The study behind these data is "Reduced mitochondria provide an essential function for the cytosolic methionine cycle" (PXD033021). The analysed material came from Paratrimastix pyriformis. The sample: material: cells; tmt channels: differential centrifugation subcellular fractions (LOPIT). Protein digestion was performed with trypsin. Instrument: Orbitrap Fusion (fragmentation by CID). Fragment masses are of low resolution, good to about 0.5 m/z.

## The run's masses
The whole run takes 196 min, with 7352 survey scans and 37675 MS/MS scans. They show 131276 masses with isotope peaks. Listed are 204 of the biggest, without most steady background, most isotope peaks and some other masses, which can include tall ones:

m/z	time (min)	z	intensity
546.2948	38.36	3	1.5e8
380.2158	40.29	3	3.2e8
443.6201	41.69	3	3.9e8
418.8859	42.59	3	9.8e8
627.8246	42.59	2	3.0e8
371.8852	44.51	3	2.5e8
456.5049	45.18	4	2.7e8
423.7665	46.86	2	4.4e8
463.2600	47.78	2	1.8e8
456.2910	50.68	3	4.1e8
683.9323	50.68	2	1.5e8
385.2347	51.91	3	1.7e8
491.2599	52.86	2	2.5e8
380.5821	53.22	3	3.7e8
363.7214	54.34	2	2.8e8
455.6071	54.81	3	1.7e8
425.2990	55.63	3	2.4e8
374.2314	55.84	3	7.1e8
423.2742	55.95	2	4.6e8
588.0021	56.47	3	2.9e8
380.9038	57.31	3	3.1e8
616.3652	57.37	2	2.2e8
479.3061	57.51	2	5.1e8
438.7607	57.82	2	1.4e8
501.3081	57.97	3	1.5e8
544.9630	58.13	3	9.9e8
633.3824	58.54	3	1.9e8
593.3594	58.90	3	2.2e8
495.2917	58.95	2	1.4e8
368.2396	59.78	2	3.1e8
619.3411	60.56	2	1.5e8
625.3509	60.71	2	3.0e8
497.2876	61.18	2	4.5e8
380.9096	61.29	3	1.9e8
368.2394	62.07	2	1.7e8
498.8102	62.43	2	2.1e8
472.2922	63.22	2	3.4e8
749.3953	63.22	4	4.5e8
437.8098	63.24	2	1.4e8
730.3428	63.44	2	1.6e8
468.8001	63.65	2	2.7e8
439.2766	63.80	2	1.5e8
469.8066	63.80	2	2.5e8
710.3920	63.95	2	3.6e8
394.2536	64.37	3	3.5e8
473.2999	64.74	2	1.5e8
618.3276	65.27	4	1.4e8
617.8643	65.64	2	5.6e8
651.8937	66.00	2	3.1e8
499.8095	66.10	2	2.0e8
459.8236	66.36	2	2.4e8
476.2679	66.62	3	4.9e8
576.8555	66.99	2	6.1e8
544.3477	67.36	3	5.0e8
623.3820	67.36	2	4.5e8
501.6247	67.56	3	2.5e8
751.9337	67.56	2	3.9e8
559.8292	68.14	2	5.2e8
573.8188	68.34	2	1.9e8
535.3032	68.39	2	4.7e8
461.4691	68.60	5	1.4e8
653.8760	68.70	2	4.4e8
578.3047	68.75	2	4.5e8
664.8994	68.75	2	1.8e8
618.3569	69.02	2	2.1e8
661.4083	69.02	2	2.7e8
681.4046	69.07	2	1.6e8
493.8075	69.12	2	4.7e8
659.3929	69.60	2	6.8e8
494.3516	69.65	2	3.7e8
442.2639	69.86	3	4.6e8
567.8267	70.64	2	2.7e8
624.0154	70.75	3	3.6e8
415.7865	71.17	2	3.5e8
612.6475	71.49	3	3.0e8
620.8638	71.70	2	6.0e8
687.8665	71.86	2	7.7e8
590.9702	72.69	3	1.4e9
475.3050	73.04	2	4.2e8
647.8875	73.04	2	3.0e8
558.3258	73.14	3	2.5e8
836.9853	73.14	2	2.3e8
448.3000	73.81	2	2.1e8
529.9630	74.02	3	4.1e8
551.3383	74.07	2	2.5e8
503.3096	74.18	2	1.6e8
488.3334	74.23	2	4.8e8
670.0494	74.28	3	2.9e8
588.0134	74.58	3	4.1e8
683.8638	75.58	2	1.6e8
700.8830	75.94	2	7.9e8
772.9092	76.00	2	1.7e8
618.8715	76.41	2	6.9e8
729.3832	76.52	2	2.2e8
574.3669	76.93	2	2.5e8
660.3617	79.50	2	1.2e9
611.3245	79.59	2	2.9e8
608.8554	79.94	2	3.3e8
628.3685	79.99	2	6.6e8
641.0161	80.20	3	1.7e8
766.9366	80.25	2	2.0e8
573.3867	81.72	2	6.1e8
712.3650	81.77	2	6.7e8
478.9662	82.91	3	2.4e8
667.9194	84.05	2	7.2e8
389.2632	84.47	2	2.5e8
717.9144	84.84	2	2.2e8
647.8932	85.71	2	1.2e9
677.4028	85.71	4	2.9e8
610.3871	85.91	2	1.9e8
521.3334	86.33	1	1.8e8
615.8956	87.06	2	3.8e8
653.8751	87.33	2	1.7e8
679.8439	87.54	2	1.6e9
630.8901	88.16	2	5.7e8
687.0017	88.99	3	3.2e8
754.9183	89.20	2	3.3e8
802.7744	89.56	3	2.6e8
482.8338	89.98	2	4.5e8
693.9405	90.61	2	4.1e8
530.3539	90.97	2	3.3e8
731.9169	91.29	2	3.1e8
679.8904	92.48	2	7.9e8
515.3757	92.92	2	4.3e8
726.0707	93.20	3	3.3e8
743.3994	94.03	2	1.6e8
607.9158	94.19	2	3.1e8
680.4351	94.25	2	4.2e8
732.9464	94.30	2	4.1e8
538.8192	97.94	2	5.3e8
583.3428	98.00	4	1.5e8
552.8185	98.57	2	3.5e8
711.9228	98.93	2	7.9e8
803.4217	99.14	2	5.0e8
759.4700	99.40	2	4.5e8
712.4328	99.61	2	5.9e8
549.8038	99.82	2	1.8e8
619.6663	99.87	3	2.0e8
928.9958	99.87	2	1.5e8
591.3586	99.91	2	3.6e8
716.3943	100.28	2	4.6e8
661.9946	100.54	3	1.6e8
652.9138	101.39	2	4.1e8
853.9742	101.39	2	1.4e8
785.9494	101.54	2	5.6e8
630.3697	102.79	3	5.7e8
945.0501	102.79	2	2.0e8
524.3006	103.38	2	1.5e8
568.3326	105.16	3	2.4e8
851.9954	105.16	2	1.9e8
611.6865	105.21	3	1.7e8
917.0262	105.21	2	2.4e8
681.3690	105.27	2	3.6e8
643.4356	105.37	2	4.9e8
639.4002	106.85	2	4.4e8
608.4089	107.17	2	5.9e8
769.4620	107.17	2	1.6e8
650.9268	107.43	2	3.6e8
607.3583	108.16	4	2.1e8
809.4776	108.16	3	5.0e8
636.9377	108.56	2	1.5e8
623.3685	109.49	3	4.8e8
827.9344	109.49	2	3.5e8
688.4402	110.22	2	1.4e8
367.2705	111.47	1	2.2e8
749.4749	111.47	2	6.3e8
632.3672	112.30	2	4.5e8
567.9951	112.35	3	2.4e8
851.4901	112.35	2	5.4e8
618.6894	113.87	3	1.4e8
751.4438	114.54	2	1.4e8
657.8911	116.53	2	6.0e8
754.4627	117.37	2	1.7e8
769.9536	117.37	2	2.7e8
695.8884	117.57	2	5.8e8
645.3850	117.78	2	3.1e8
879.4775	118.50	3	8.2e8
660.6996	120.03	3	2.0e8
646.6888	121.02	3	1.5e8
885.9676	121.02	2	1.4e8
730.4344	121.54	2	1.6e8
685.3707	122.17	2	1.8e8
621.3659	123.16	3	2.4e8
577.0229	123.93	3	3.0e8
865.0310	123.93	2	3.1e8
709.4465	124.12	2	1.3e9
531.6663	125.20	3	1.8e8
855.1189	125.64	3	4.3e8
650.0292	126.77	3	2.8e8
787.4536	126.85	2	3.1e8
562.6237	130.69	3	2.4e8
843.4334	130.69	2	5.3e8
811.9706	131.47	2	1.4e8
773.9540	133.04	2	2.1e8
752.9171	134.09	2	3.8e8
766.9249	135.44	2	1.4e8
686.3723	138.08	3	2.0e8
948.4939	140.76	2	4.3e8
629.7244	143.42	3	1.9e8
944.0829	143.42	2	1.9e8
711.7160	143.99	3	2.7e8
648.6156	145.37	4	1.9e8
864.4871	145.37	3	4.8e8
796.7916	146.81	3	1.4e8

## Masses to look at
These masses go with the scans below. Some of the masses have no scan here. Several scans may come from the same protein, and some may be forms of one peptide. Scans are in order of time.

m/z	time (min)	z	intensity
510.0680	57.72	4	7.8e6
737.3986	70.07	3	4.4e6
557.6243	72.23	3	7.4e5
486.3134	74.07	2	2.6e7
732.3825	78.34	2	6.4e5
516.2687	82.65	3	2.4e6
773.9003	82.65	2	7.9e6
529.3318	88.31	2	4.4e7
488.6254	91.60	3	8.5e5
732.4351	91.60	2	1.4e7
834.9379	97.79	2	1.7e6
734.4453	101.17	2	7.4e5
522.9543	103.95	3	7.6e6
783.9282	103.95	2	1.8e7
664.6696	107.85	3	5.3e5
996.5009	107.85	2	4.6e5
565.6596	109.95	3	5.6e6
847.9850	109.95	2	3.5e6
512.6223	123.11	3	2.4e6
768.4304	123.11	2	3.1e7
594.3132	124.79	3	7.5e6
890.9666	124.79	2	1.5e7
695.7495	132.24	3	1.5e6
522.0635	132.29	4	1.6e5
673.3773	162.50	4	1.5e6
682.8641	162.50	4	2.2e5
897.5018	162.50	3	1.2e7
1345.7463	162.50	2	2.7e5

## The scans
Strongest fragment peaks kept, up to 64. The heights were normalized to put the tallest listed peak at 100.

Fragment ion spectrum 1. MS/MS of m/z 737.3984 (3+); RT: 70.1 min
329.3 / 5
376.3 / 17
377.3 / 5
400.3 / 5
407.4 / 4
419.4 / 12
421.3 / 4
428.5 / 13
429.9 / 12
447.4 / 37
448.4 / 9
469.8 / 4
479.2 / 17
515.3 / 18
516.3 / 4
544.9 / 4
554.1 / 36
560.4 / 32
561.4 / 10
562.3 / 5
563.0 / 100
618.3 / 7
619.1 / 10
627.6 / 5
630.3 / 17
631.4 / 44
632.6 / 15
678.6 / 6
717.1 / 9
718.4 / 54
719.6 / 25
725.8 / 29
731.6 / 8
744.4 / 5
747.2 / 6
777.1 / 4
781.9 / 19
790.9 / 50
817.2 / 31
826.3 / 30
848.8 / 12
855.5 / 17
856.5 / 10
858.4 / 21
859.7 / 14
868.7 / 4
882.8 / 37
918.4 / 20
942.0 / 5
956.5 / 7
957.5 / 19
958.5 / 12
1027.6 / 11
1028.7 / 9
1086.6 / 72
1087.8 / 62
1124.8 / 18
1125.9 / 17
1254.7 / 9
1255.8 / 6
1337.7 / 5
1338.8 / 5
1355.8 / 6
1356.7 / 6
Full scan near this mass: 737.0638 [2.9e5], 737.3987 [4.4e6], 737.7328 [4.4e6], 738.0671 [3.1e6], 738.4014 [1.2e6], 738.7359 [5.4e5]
Sequences that fit: {"[TMT6plex]-VADDNNVEPATHSALAK[TMT6plex]": "99%"}
From: Clathrin heavy chain (PAPYR_10260, A0ABQ8U846)
What each peak is: b1 = 329.3, y1 = 376.3, y1 isotope = 377.3, b2 = 400.3, y6(2+) = 428.5, b6(2+) = 429.9, y2 = 447.4, y2 isotope = 448.4, b7(2+) or y7(2+) = 479.2, b3 = 515.3, b3 isotope = 516.3, y3 = 560.4, y3 isotope = 561.4, y9(2+) = 563.0, b10-H2O(2+) or y10-NH3(2+) = 619.1, b4 = 630.3, y4 = 631.4, y4 isotope = 632.6, b11(2+) = 678.6, y5 = 718.4, y5 isotope = 719.6, prec-H2O(3+) = 731.6, b5 = 744.4, y13(2+) or b13(2+) = 790.9, b14(2+) = 826.3, y14(2+) = 848.8, y6 = 855.5, y6 isotope = 856.5, b6 = 858.4, b15(2+) = 882.8, b16(2+) = 918.4, y7 = 956.5, b7 = 957.5, b7 isotope = 958.5, y8 = 1027.6, y8 isotope = 1028.7, b8 = 1086.6, y9 = 1124.8, b10 = 1254.7, b10 isotope = 1255.8, b11-H2O = 1337.7, b11 = 1355.8

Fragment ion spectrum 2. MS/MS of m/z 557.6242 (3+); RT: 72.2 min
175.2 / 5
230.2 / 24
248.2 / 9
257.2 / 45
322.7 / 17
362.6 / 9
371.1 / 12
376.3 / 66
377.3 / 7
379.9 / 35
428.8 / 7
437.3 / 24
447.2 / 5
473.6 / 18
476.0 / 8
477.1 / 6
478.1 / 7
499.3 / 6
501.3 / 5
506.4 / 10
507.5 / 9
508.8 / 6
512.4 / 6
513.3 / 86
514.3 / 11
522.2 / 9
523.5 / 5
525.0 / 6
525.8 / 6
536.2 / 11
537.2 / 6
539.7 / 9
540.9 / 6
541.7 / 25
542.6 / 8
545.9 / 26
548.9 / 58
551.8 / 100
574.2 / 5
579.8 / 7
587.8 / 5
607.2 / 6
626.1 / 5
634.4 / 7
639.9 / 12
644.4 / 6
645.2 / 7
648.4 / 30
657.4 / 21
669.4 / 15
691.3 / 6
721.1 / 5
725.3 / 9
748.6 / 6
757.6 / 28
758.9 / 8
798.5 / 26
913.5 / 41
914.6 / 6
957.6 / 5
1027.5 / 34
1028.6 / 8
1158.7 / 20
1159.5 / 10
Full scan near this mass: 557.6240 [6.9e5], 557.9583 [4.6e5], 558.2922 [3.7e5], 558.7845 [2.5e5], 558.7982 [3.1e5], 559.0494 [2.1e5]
Sequences that fit: {"[TMT6plex]-YLYEN[Deamidated]NMHK[TMT6plex]": "95%"}
From: Clathrin heavy chain (PAPYR_10260, A0ABQ8U846)
What each peak is: y2(2+) = 257.2, y3(2+) = 322.7, y1 = 376.3, y1 isotope = 377.3, y4(2+) = 379.9, y5(2+) = 437.3, b2 = 506.4, y2 = 513.3, prec-H2O(3+) = 551.8, b7(2+) = 579.8, y3 = 644.4, b8(2+) = 648.4, b3 = 669.4, b4 = 798.5, b5 = 913.5, b5 isotope = 914.6, b6 = 1027.5, b6 isotope = 1028.6, b7 = 1158.7, b7 isotope = 1159.5

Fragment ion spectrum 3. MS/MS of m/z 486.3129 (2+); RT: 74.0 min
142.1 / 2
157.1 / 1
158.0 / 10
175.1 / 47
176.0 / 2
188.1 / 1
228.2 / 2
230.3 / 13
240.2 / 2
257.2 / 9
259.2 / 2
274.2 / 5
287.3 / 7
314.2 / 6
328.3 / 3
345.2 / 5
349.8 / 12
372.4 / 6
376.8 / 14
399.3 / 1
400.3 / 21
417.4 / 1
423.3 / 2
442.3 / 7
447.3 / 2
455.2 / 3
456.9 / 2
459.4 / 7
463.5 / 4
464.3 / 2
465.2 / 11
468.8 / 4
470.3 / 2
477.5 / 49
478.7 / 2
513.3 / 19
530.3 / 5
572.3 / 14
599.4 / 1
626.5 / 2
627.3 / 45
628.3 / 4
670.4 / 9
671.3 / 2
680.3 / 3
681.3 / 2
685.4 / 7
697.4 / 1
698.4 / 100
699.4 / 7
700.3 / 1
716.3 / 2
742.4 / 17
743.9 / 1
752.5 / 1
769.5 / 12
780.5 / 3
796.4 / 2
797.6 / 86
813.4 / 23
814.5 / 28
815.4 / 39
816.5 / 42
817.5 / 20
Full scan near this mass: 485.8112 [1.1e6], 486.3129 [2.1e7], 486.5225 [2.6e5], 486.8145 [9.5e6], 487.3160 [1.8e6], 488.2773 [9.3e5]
Sequences that fit: {"[TMT6plex]-GLLNAVR": "95%"}
From: Clathrin heavy chain (PAPYR_10260, A0ABQ8U846)
What each peak is: y1-NH3 = 158.0, y1 = 175.1, y4(2+) = 230.3, y2-NH3 = 257.2, a1 = 259.2, y2 = 274.2, b1 = 287.3, y3-NH3 = 328.3, y3 = 345.2, a2 = 372.4, b2 = 400.3, y4-NH3 = 442.3, y4 = 459.4, prec-H2O(2+) = 477.5, b3 = 513.3, y5 = 572.3, b4 = 627.3, b4 isotope = 628.3, a5 = 670.4, b5-H2O = 680.3, y6 = 685.4, b5 = 698.4, b5 isotope = 699.4, a6 = 769.5, b6-NH3 = 780.5, b6 = 797.6

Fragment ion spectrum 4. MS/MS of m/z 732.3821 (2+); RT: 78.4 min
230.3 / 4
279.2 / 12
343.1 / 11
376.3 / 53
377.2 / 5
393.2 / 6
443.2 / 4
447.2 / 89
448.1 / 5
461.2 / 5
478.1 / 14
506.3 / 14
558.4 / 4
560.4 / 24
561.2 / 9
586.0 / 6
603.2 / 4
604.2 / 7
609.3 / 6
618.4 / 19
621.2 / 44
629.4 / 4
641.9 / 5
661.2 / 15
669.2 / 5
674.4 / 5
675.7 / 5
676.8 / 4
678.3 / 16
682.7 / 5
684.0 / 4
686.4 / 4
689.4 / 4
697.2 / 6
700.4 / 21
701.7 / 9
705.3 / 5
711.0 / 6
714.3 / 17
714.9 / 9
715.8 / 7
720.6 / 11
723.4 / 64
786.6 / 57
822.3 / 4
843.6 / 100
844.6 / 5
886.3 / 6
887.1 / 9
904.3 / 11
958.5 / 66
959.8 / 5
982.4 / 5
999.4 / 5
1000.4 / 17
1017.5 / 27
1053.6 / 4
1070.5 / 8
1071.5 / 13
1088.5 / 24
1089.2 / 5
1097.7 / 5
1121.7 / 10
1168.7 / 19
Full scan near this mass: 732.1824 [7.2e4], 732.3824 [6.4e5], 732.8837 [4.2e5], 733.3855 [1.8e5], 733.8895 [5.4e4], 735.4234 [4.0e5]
Sequences that fit: {"LDNYDGPELAK[TMT6plex]": "99%"}
From: Clathrin heavy chain (PAPYR_10260, A0ABQ8U846)
What each peak is: b3 = 343.1, y1 = 376.3, y1 isotope = 377.2, y2 = 447.2, y2 isotope = 448.1, b4 = 506.3, y3 = 560.4, y3 isotope = 561.2, b5-H2O = 603.2, b5-NH3 = 604.2, y9(2+) = 618.4, b5 = 621.2, b6-NH3 = 661.2, b6 = 678.3, y4 = 689.4, prec-H2O(2+) = 723.4, y5 = 786.6, y6 = 843.6, y6 isotope = 844.6, b8-H2O = 886.3, b8 = 904.3, y7 = 958.5, b9-NH3 = 1000.4, b9 = 1017.5, b10-H2O = 1070.5, b10-NH3 = 1071.5, b10 = 1088.5, y8 = 1121.7

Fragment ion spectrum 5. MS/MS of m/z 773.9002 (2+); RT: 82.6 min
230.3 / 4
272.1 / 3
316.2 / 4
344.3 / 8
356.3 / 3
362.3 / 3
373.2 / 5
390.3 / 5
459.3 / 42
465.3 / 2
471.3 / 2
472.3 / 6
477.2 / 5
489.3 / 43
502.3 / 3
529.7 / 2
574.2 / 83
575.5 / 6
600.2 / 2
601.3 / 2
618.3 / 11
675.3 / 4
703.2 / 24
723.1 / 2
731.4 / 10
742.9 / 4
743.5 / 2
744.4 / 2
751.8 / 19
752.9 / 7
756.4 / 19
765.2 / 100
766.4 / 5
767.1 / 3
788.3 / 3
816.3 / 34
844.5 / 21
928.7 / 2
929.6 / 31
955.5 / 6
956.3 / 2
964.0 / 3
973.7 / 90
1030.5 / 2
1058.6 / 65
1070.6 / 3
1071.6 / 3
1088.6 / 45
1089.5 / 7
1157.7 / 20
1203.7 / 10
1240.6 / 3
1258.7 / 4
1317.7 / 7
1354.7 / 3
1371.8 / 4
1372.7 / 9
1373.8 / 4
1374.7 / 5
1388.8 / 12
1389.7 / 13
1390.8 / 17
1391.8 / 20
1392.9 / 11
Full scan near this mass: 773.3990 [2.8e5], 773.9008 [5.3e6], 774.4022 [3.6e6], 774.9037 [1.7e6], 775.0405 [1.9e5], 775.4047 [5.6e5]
Sequences that fit: {"[TMT6plex]-NDDELIEVTNR": "99%"}
From: Clathrin heavy chain (PAPYR_10260, A0ABQ8U846)
What each peak is: y2-NH3 = 272.1, a1 = 316.2, b1 = 344.3, y3-NH3 = 373.2, y3 = 390.3, b2 = 459.3, y4-H2O = 471.3, y4-NH3 = 472.3, y4 = 489.3, b3 = 574.2, y5-H2O = 600.2, y5-NH3 = 601.3, y5 = 618.3, a4 = 675.3, b4 = 703.2, y6 = 731.4, prec-H2O(2+) = 765.2, b5 = 816.3, y7 = 844.5, b6 = 929.6, y8-H2O = 955.5, y8-H2O isotope = 956.3, y8 = 973.7, b7 = 1058.6, y9-H2O = 1070.6, y9-NH3 = 1071.6, y9 = 1088.6, y9 isotope = 1089.5, b8 = 1157.7, y10 = 1203.7, b9-H2O = 1240.6, b9 = 1258.7, b10-H2O = 1354.7, b10 = 1372.7, b10 isotope = 1373.8

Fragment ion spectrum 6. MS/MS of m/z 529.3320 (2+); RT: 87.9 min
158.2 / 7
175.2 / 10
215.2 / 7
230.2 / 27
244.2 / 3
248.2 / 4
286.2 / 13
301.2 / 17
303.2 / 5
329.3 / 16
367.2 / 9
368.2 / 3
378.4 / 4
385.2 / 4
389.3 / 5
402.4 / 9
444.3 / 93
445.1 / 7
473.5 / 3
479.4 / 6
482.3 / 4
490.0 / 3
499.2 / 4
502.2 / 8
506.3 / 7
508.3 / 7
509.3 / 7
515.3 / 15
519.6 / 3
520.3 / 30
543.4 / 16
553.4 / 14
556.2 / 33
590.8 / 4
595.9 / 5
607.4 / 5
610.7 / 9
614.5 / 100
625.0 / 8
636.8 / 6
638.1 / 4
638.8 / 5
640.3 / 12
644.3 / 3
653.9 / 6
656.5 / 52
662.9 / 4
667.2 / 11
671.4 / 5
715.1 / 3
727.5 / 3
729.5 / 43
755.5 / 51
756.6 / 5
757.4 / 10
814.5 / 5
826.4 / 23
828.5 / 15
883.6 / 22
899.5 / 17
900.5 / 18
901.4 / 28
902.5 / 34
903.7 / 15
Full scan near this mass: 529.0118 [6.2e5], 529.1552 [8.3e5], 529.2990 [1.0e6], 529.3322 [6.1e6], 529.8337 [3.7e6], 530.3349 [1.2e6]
Sequences that fit: {"[TMT6plex]-VDVLVAGR": "99%"}
From: Clathrin heavy chain (PAPYR_10260, A0ABQ8U846)
What each peak is: y1-NH3 = 158.2, y1 = 175.2, y2-NH3 = 215.2, y3-NH3 = 286.2, a1 = 301.2, y3 = 303.2, b1 = 329.3, y4-NH3 = 385.2, y4 = 402.4, b2 = 444.3, b2 isotope = 445.1, y5 or a3 = 515.3, prec-H2O(2+) = 520.3, b3 = 543.4, y6 = 614.5, b4 = 656.5, a5 = 727.5, y7 = 729.5, b5 = 755.5, b5 isotope = 756.6, b6 = 826.4, b7 = 883.6

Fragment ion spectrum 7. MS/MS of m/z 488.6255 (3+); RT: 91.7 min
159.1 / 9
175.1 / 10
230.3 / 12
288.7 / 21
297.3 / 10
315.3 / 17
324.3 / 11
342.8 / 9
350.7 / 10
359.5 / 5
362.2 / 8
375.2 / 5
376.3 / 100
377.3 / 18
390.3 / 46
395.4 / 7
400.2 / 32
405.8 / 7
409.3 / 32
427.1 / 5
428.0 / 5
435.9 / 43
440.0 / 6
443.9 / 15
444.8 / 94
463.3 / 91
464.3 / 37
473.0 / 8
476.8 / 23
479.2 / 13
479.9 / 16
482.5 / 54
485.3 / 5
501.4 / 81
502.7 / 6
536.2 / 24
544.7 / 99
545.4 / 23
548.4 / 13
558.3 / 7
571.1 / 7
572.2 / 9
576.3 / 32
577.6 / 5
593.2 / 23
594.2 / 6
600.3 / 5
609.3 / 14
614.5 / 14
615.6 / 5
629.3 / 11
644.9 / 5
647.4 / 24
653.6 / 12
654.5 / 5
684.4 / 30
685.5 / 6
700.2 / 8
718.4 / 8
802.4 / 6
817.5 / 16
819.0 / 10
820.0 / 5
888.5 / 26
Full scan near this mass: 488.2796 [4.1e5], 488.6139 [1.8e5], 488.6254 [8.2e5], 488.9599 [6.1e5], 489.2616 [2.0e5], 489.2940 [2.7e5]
Sequences that fit: {"[TMT6plex]-WSQSVALSK[TMT6plex]": "90%"}
From: Clathrin heavy chain (PAPYR_10260, A0ABQ8U846)
What each peak is: imm(W) = 159.1, y3(2+) = 288.7, y4-H2O(2+) = 315.3, y4(2+) = 324.3, b4-H2O(2+) = 350.7, y1 = 376.3, y1 isotope = 377.3, b5-H2O(2+) = 400.2, b5(2+) = 409.3, b6-H2O(2+) = 435.9, b6(2+) = 444.8, y2 = 463.3, y2 isotope = 464.3, b2-H2O = 485.3, b7(2+) = 501.4, b8(2+) = 544.7, y3-H2O = 558.3, y3 = 576.3, y4 = 647.4, b4 = 718.4, b5 = 817.5, b6 = 888.5

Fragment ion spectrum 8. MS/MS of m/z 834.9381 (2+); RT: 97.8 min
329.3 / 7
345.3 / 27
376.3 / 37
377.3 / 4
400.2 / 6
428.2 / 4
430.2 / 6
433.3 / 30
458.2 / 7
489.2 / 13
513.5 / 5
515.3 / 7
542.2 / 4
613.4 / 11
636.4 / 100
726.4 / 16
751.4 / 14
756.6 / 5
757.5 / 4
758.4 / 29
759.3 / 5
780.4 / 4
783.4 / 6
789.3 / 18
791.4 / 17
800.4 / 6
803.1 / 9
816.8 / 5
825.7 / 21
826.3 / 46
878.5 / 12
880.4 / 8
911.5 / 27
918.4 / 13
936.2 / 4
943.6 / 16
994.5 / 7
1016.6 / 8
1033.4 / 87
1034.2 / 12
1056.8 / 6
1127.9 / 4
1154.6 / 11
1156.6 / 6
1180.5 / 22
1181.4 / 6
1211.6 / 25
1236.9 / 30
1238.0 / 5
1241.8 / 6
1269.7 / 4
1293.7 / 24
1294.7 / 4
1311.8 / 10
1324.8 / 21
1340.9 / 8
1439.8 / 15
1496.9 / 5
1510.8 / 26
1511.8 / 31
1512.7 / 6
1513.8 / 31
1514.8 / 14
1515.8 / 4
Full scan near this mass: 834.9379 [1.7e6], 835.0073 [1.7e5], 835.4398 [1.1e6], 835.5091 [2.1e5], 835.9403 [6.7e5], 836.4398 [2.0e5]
Sequences that fit: {"[TMT6plex]-DLGC[Carbamidomethyl]NEDFIK[TMT6plex]": "99%"}
From: Clathrin heavy chain (PAPYR_10260, A0ABQ8U846)
What each peak is: b1 = 345.3, y1 = 376.3, y1 isotope = 377.3, a2 = 430.2, b2 = 458.2, y2 = 489.2, b3 = 515.3, y3 = 636.4, y4 = 751.4, b5 = 789.3, prec-H2O(2+) = 826.3, y5 = 880.4, b6 = 918.4, y6 = 994.5, b7 = 1033.4, y7 = 1154.6, b8 = 1180.5, b8 isotope = 1181.4, y8 = 1211.6, y9 = 1324.8

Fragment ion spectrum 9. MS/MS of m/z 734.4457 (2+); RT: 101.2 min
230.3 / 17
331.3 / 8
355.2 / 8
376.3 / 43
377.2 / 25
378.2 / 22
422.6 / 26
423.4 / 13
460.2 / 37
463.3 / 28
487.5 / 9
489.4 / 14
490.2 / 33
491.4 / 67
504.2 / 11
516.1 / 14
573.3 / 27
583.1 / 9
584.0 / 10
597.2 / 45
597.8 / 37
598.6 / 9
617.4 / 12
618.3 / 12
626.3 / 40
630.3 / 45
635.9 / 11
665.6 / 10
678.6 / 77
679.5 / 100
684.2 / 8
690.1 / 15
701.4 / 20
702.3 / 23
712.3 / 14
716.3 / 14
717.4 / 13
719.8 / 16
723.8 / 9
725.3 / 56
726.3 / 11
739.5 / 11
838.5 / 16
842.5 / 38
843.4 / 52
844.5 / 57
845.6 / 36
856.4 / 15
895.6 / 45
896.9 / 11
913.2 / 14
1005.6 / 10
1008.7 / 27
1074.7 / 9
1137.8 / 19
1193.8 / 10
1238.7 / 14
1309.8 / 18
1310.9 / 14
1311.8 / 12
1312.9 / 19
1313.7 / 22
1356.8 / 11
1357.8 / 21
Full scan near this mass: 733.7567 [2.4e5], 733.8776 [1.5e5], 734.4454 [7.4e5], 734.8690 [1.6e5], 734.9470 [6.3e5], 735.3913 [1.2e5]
Sequences that fit: {"[TMT6plex]-TELGVLYSK[TMT6plex]": "99%"}
From: Clathrin heavy chain (PAPYR_10260, A0ABQ8U846)
What each peak is: b1 = 331.3, y1 = 376.3, b2 = 460.2, y2 = 463.3, b3 = 573.3, y3 = 626.3, b4 = 630.3, a5 = 701.4, prec-H2O(2+) = 725.3, y4 = 739.5, y5 = 838.5, b6 = 842.5, y6 = 895.6, b7 = 1005.6, y7 = 1008.7, y8 = 1137.8

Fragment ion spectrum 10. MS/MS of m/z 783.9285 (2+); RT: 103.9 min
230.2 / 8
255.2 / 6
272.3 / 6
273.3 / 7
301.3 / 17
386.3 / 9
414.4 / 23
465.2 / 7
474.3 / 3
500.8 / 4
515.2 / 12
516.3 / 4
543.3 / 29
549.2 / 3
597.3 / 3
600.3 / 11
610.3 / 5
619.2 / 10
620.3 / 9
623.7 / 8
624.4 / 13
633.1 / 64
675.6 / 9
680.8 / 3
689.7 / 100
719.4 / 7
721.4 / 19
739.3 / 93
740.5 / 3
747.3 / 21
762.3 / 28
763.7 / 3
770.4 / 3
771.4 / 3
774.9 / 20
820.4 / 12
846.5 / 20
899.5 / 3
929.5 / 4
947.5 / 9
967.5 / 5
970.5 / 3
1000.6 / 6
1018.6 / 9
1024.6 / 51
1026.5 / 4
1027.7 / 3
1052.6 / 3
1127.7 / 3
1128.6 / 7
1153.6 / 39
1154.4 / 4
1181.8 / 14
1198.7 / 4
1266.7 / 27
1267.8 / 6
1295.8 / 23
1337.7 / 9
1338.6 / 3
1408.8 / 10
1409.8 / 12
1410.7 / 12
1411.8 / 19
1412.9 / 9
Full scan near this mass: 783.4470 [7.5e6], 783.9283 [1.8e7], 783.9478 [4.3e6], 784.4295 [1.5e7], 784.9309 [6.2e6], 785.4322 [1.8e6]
Sequences that fit: {"[TMT6plex]-AIEGFVTAYNPR": "99%"}
From: Clathrin heavy chain (PAPYR_10260, A0ABQ8U846)
What each peak is: y2-NH3 = 255.2, y2 = 272.3, a1 = 273.3, b1 = 301.3, y3 = 386.3, b2 = 414.4, b3 = 543.3, y4 = 549.2, b4 = 600.3, y5 = 620.3, y6 = 721.4, prec-H2O(2+) = 774.9, y7 = 820.4, b6 = 846.5, b7-H2O = 929.5, b7 = 947.5, y8 = 967.5, b8-H2O = 1000.6, b8 = 1018.6, y9 = 1024.6, y10 = 1153.6, y10 isotope = 1154.4, b9 = 1181.8, y11 = 1266.7, b10 = 1295.8

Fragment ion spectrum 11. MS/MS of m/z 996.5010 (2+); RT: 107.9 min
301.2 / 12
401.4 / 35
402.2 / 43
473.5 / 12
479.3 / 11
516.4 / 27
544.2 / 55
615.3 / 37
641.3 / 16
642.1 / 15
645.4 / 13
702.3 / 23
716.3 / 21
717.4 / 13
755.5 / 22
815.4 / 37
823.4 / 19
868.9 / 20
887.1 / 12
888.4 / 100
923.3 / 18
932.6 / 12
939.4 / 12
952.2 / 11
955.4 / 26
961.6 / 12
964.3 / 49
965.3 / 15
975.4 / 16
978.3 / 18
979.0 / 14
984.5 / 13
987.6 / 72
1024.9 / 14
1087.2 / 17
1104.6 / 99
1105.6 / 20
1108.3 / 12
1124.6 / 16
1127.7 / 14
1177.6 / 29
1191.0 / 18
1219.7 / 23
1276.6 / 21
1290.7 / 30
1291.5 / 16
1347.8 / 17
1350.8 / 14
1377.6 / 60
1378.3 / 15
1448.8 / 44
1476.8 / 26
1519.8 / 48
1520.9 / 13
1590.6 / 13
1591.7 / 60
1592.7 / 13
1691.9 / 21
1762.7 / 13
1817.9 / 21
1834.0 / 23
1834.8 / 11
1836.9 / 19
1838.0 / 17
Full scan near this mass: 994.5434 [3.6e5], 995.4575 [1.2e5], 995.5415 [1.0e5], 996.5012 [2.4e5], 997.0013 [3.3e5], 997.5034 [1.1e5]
Sequences that fit: {"[TMT6plex]-ATAAASADC[Carbamidomethyl]EVAEDLLR": "99%"}
From: Clathrin heavy chain (PAPYR_10260, A0ABQ8U846)
What each peak is: b1 = 301.2, y3 = 401.4, b2 = 402.2, b3 = 473.5, y4 = 516.4, b4 = 544.2, b5 = 615.3, y5 = 645.4, b6 = 702.3, y6 = 716.3, b7-H2O = 755.5, y7 = 815.4, b8 = 888.4, prec-H2O(2+) = 987.6, y9 = 1104.6, y9 isotope = 1105.6, b10 = 1177.6, y10 = 1219.7, b11 = 1276.6, y11 = 1290.7, y11 isotope = 1291.5, b12 = 1347.8, y12 = 1377.6, y13 = 1448.8, b13 = 1476.8, y14 = 1519.8, y14 isotope = 1520.9, y15 = 1590.6, b14 = 1591.7, b14 isotope = 1592.7, y16 = 1691.9, b16 = 1817.9

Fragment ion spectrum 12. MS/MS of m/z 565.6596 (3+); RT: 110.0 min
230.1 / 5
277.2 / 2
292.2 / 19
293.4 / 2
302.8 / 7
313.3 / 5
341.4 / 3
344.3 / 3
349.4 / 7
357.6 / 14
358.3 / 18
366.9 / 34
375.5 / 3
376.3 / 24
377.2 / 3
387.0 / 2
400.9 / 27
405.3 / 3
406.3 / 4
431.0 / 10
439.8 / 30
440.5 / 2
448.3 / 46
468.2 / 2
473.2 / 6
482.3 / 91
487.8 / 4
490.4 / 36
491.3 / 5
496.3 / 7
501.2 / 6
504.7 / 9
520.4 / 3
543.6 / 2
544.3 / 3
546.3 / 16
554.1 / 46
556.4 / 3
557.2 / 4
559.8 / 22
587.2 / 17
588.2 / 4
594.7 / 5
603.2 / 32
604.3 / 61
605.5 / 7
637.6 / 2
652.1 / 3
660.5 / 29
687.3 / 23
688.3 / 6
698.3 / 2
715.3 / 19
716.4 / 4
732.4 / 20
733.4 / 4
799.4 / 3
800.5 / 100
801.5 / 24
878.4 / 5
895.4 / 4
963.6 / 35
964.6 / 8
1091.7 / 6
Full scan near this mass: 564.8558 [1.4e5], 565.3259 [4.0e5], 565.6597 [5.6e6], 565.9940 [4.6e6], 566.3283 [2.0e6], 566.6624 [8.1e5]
Sequences that fit: {"[TMT6plex]-ISAWLYQNNK[TMT6plex]": "99%"}
From: Clathrin heavy chain (PAPYR_10260, A0ABQ8U846)
What each peak is: y3(2+) = 302.8, y1-H2O = 358.3, y4(2+) = 366.9, y1 = 376.3, y1 isotope = 377.2, b5(2+) = 400.9, y5(2+) = 448.3, b6(2+) = 482.3, y2 = 490.4, y2 isotope = 491.3, b3 = 501.2, y6(2+) = 504.7, b7(2+) = 546.3, prec-H2O(3+) = 559.8, y3-NH3 = 587.2, y3-NH3 isotope = 588.2, b8(2+) = 603.2, y3 = 604.3, y3 isotope = 605.5, b9(2+) = 660.5, b4 = 687.3, b4 isotope = 688.3, y4-NH3 = 715.3, y4-NH3 isotope = 716.4, y4 = 732.4, y4 isotope = 733.4, b5 = 800.5, b5 isotope = 801.5, y5-NH3 = 878.4, y5 = 895.4, b6 = 963.6, b6 isotope = 964.6, b7 = 1091.7

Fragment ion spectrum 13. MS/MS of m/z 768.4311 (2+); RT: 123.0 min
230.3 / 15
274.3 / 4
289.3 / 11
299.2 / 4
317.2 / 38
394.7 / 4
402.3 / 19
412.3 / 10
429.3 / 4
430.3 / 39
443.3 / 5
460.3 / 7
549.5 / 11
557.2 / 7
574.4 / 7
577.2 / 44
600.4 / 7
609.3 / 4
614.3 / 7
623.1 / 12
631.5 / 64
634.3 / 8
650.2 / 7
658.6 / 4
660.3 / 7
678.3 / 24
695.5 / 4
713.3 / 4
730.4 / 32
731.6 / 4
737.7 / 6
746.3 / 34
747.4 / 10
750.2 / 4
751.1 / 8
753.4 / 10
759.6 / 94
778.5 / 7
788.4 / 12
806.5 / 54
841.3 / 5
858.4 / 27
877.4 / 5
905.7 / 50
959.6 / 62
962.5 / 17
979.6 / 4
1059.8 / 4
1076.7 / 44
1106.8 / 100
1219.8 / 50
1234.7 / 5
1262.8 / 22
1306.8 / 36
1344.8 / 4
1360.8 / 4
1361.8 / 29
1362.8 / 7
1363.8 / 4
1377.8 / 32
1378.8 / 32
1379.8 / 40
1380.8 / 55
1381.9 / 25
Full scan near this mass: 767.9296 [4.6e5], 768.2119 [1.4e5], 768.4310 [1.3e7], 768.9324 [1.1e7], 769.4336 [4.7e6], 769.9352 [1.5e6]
Sequences that fit: {"[TMT6plex]-SIFTQVGNWVR": "99%"}
From: Clathrin heavy chain (PAPYR_10260, A0ABQ8U846)
What each peak is: y2 = 274.3, a1 = 289.3, b1 = 317.2, a2 = 402.3, b2-H2O = 412.3, b2 = 430.3, y3-NH3 = 443.3, y3 = 460.3, a3 = 549.5, y4-NH3 = 557.2, y4 = 574.4, b3 = 577.2, y5-NH3 = 614.3, y5 = 631.5, b4-H2O = 660.3, b4 = 678.3, y6-NH3 = 713.3, y6 = 730.4, prec-H2O(2+) = 759.6, a5 = 778.5, b5-H2O = 788.4, b5 = 806.5, y7 = 858.4, b6 = 905.7, y8 = 959.6, b7 = 962.5, b8-NH3 = 1059.8, b8 = 1076.7, y9 = 1106.8, y10 = 1219.8, a9 = 1234.7, b9 = 1262.8, b10-NH3 = 1344.8, b10 = 1361.8, b10 isotope = 1362.8

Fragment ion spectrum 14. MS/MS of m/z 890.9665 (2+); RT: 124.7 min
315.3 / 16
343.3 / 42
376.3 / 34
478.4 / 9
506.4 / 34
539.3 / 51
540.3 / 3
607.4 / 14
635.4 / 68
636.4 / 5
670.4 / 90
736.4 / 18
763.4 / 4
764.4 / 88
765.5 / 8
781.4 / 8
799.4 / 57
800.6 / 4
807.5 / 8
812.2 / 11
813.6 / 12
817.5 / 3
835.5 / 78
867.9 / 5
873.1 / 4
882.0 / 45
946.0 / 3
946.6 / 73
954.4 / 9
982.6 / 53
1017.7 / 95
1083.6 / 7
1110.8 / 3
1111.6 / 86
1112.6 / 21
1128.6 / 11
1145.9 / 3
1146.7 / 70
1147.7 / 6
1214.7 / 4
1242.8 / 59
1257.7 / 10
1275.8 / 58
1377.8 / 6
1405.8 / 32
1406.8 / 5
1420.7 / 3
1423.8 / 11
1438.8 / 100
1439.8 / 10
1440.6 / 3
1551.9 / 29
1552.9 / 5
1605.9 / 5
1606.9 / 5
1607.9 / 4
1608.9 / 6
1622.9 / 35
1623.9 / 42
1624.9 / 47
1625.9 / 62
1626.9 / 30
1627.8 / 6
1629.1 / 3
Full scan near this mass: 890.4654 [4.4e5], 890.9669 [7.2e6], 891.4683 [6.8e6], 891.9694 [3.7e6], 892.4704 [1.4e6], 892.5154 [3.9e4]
Sequences that fit: {"[TMT6plex]-LYEEAFEMYK[TMT6plex]": "99%"}
From: Clathrin heavy chain (PAPYR_10260, A0ABQ8U846)
What each peak is: a1 = 315.3, b1 = 343.3, y1 = 376.3, a2 = 478.4, b2 = 506.4, y2 = 539.3, y2 isotope = 540.3, a3 = 607.4, b3 = 635.4, b3 isotope = 636.4, y3 = 670.4, a4 = 736.4, b4 = 764.4, b4 isotope = 765.5, y4-H2O = 781.4, y4 = 799.4, a5 = 807.5, b5-H2O = 817.5, b5 = 835.5, prec-H2O(2+) = 882.0, y5 = 946.6, b6 = 982.6, y6 = 1017.7, a7 = 1083.6, b7 = 1111.6, b7 isotope = 1112.6, y7-H2O = 1128.6, y7 = 1146.7, y7 isotope = 1147.7, a8 = 1214.7, y8-H2O = 1257.7, y8 = 1275.8, a9 = 1377.8, b9 = 1405.8, b9 isotope = 1406.8, y9-H2O = 1420.7, y9 = 1438.8, y9 isotope = 1439.8

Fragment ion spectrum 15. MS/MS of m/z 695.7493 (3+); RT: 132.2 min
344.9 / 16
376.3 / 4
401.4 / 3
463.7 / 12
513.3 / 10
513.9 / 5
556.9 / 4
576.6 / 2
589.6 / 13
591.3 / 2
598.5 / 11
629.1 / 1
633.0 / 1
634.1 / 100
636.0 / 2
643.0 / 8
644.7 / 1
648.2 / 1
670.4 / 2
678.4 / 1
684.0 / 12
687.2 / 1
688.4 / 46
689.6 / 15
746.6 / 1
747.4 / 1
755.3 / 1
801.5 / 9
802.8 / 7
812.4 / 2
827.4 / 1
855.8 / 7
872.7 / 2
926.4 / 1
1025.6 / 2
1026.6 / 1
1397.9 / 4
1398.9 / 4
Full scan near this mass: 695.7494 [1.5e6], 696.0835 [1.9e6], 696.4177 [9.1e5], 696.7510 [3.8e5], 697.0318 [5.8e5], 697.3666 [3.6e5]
Sequences that fit: {"[TMT6plex]-QLIDQVVSTALPQSK[TMT6plex]": "99%"}
From: Clathrin heavy chain (PAPYR_10260, A0ABQ8U846)
What each peak is: y4(2+) = 344.9, y1 = 376.3, y5(2+) = 401.4, b6(2+) or y2 = 463.7, b7(2+) = 513.3, b8(2+) = 556.9, y3 = 591.3, b9-H2O(2+) = 598.5, b10-H2O(2+) = 634.1, b10(2+) = 643.0, y4 = 688.4, y4 isotope = 689.6, y5 = 801.5, b13-H2O(2+) = 802.8, b7 = 1025.6, b7 isotope = 1026.6, b11 = 1397.9

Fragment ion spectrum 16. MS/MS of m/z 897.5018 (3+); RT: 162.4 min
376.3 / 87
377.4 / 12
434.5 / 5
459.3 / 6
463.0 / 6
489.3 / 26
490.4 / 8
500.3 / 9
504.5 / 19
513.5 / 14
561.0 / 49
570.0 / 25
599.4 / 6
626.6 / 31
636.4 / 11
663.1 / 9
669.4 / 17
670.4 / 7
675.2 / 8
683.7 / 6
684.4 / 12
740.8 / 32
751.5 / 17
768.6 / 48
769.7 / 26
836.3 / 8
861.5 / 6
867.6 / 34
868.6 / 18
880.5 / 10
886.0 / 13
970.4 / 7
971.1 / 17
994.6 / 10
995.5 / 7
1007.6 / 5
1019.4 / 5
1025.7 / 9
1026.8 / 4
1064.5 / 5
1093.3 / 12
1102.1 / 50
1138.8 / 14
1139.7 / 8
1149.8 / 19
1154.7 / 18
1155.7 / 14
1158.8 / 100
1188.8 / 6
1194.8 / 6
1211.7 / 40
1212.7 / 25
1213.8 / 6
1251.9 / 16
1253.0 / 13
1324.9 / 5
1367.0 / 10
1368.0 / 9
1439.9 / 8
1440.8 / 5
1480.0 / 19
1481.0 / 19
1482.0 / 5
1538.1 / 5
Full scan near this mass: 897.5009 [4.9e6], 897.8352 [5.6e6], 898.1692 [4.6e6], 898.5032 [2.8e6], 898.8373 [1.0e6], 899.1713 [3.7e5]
Compared with scan 8, this peptide measures about 1021.62 Da heavier. Recurring here: scan 8's y2, y3, y4, y5, y6, y7, y8 and y9. Shifted by that mass: scan 8's b1 to 1367.0 (b11 here), b2 to 1480.0 (b12 here).
Sequences that fit: {"[TMT6plex]-QTPIVVGTLLDLGC[Carbamidomethyl]NEDFIK[TMT6plex]": "99%"}
From: Clathrin heavy chain (PAPYR_10260, A0ABQ8U846)
What each peak is: y1 = 376.3, y1 isotope = 377.4, b6(2+) = 434.5, b2 = 459.3, b7(2+) = 463.0, y2 = 489.3, y2 isotope = 490.4, b8(2+) = 513.5, b9(2+) = 570.0, b10(2+) = 626.6, y3 = 636.4, y9(2+) = 663.1, b4 = 669.4, b4 isotope = 670.4, b11-H2O(2+) = 675.2, b11(2+) = 684.4, b12(2+) = 740.8, y4 = 751.5, b5 = 768.6, b5 isotope = 769.7, b6 = 867.6, b6 isotope = 868.6, y5 = 880.5, y6 = 994.6, y6 isotope = 995.5, b8-H2O = 1007.6, b8 = 1025.7, b8 isotope = 1026.8, b9 = 1138.8, b9 isotope = 1139.7, y7 = 1154.7, y7 isotope = 1155.7, y8 = 1211.7, y8 isotope = 1212.7, b10 = 1251.9, b10 isotope = 1253.0, y9 = 1324.9, b11 = 1367.0, b11 isotope = 1368.0, y10 = 1439.9, y10 isotope = 1440.8, b12 = 1480.0, b12 isotope = 1481.0

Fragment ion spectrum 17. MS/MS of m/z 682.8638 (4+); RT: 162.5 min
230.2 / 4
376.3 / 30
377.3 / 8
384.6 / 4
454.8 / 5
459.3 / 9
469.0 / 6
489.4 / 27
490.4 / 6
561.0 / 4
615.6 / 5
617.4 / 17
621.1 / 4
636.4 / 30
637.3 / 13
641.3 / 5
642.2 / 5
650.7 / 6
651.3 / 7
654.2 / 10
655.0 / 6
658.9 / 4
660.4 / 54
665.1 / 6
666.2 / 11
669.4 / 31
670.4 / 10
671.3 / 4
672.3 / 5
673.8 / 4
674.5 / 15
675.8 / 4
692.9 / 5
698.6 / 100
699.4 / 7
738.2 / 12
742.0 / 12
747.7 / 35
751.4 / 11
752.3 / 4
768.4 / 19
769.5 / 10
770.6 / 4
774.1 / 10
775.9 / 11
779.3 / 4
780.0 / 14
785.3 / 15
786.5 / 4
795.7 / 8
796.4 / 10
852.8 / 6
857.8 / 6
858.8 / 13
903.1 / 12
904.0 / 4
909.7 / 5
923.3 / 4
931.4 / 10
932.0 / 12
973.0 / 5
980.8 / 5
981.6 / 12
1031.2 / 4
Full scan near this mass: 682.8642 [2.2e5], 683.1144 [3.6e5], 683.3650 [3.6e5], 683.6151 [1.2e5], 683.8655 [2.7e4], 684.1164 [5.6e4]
Relative to scan 16, this peptide measures about 37.94 Da heavier. Shared peaks include that scan's b2, b4, b5, y1, y2, y3 and y4.
Sequences that fit: {"[TMT6plex]-QTPIVVGTLLDLGC[Carbamidomethyl]NEDFIK[TMT6plex] + a calcium ion in place of two protons (+37.947 Da) (site open)": "90%"}
From: Clathrin heavy chain (PAPYR_10260, A0ABQ8U846)
What each peak is: y1 = 376.3, y1 isotope = 377.3, b2 = 459.3, y2 = 489.4, y2 isotope = 490.4, b10-H2O(2+) = 617.4, y3 = 636.4, y3 isotope = 637.3, b4-H2O = 651.3, b4 = 669.4, b4 isotope = 670.4, y4 = 751.4, y4 isotope = 752.3, b5 = 768.4, b5 isotope = 769.5, y11(2+) = 796.4, y13(2+) = 903.1, y14(2+) = 931.4

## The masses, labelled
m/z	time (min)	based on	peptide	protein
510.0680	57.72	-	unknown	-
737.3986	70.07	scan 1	[TMT6plex]-VADDNNVEPATHSALAK[TMT6plex]	Clathrin heavy chain (A0ABQ8U846)
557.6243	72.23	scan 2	[TMT6plex]-YLYEN[Deamidated]NMHK[TMT6plex]	Clathrin heavy chain (A0ABQ8U846)
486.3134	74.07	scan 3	[TMT6plex]-GLLNAVR	Clathrin heavy chain (A0ABQ8U846)
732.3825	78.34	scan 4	LDNYDGPELAK[TMT6plex]	Clathrin heavy chain (A0ABQ8U846)
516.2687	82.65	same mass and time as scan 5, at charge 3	[TMT6plex]-NDDELIEVTNR	Clathrin heavy chain (A0ABQ8U846)
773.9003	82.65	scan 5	[TMT6plex]-NDDELIEVTNR	Clathrin heavy chain (A0ABQ8U846)
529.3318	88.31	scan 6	[TMT6plex]-VDVLVAGR	Clathrin heavy chain (A0ABQ8U846)
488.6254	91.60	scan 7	[TMT6plex]-WSQSVALSK[TMT6plex]	Clathrin heavy chain (A0ABQ8U846)
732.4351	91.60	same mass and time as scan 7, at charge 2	[TMT6plex]-WSQSVALSK[TMT6plex]	Clathrin heavy chain (A0ABQ8U846)
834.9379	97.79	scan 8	[TMT6plex]-DLGC[Carbamidomethyl]NEDFIK[TMT6plex]	Clathrin heavy chain (A0ABQ8U846)
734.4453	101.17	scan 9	[TMT6plex]-TELGVLYSK[TMT6plex]	Clathrin heavy chain (A0ABQ8U846)
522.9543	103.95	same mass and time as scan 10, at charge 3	[TMT6plex]-AIEGFVTAYNPR	Clathrin heavy chain (A0ABQ8U846)
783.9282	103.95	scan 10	[TMT6plex]-AIEGFVTAYNPR	Clathrin heavy chain (A0ABQ8U846)
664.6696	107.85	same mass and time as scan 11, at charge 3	[TMT6plex]-ATAAASADC[Carbamidomethyl]EVAEDLLR	Clathrin heavy chain (A0ABQ8U846)
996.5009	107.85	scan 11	[TMT6plex]-ATAAASADC[Carbamidomethyl]EVAEDLLR	Clathrin heavy chain (A0ABQ8U846)
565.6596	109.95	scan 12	[TMT6plex]-ISAWLYQNNK[TMT6plex]	Clathrin heavy chain (A0ABQ8U846)
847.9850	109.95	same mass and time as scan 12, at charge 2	[TMT6plex]-ISAWLYQNNK[TMT6plex]	Clathrin heavy chain (A0ABQ8U846)
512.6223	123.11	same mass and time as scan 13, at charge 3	[TMT6plex]-SIFTQVGNWVR	Clathrin heavy chain (A0ABQ8U846)
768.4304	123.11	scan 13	[TMT6plex]-SIFTQVGNWVR	Clathrin heavy chain (A0ABQ8U846)
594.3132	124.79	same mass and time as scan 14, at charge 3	[TMT6plex]-LYEEAFEMYK[TMT6plex]	Clathrin heavy chain (A0ABQ8U846)
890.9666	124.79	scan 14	[TMT6plex]-LYEEAFEMYK[TMT6plex]	Clathrin heavy chain (A0ABQ8U846)
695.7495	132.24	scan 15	[TMT6plex]-QLIDQVVSTALPQSK[TMT6plex]	Clathrin heavy chain (A0ABQ8U846)
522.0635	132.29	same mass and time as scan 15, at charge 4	[TMT6plex]-QLIDQVVSTALPQSK[TMT6plex]	Clathrin heavy chain (A0ABQ8U846)
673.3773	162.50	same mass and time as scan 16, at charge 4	[TMT6plex]-QTPIVVGTLLDLGC[Carbamidomethyl]NEDFIK[TMT6plex]	Clathrin heavy chain (A0ABQ8U846)
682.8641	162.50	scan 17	[TMT6plex]-QTPIVVGTLLDLGC[Carbamidomethyl]NEDFIK[TMT6plex] with a calcium ion in place of two protons (+37.947 Da); the site is not settled	Clathrin heavy chain (A0ABQ8U846)
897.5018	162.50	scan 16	[TMT6plex]-QTPIVVGTLLDLGC[Carbamidomethyl]NEDFIK[TMT6plex]	Clathrin heavy chain (A0ABQ8U846)
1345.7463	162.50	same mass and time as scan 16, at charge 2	[TMT6plex]-QTPIVVGTLLDLGC[Carbamidomethyl]NEDFIK[TMT6plex]	Clathrin heavy chain (A0ABQ8U846)

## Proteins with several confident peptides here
- Scans 1, 2, 3, 4, 5, 6, 7, 8, 9, 10, 11, 12, 13, 14, 15, 16 and 17: 16 peptides of Clathrin heavy chain (PAPYR_10260, A0ABQ8U846). These scans cover residues 783-830, 859-875, 920-930, 963-977, 1041-1051, 1058-1067, 1224-1234, 1328-1336, 1522-1531, 1533-1541, 1551-1567 and 1625-1632 of its 1696 residues.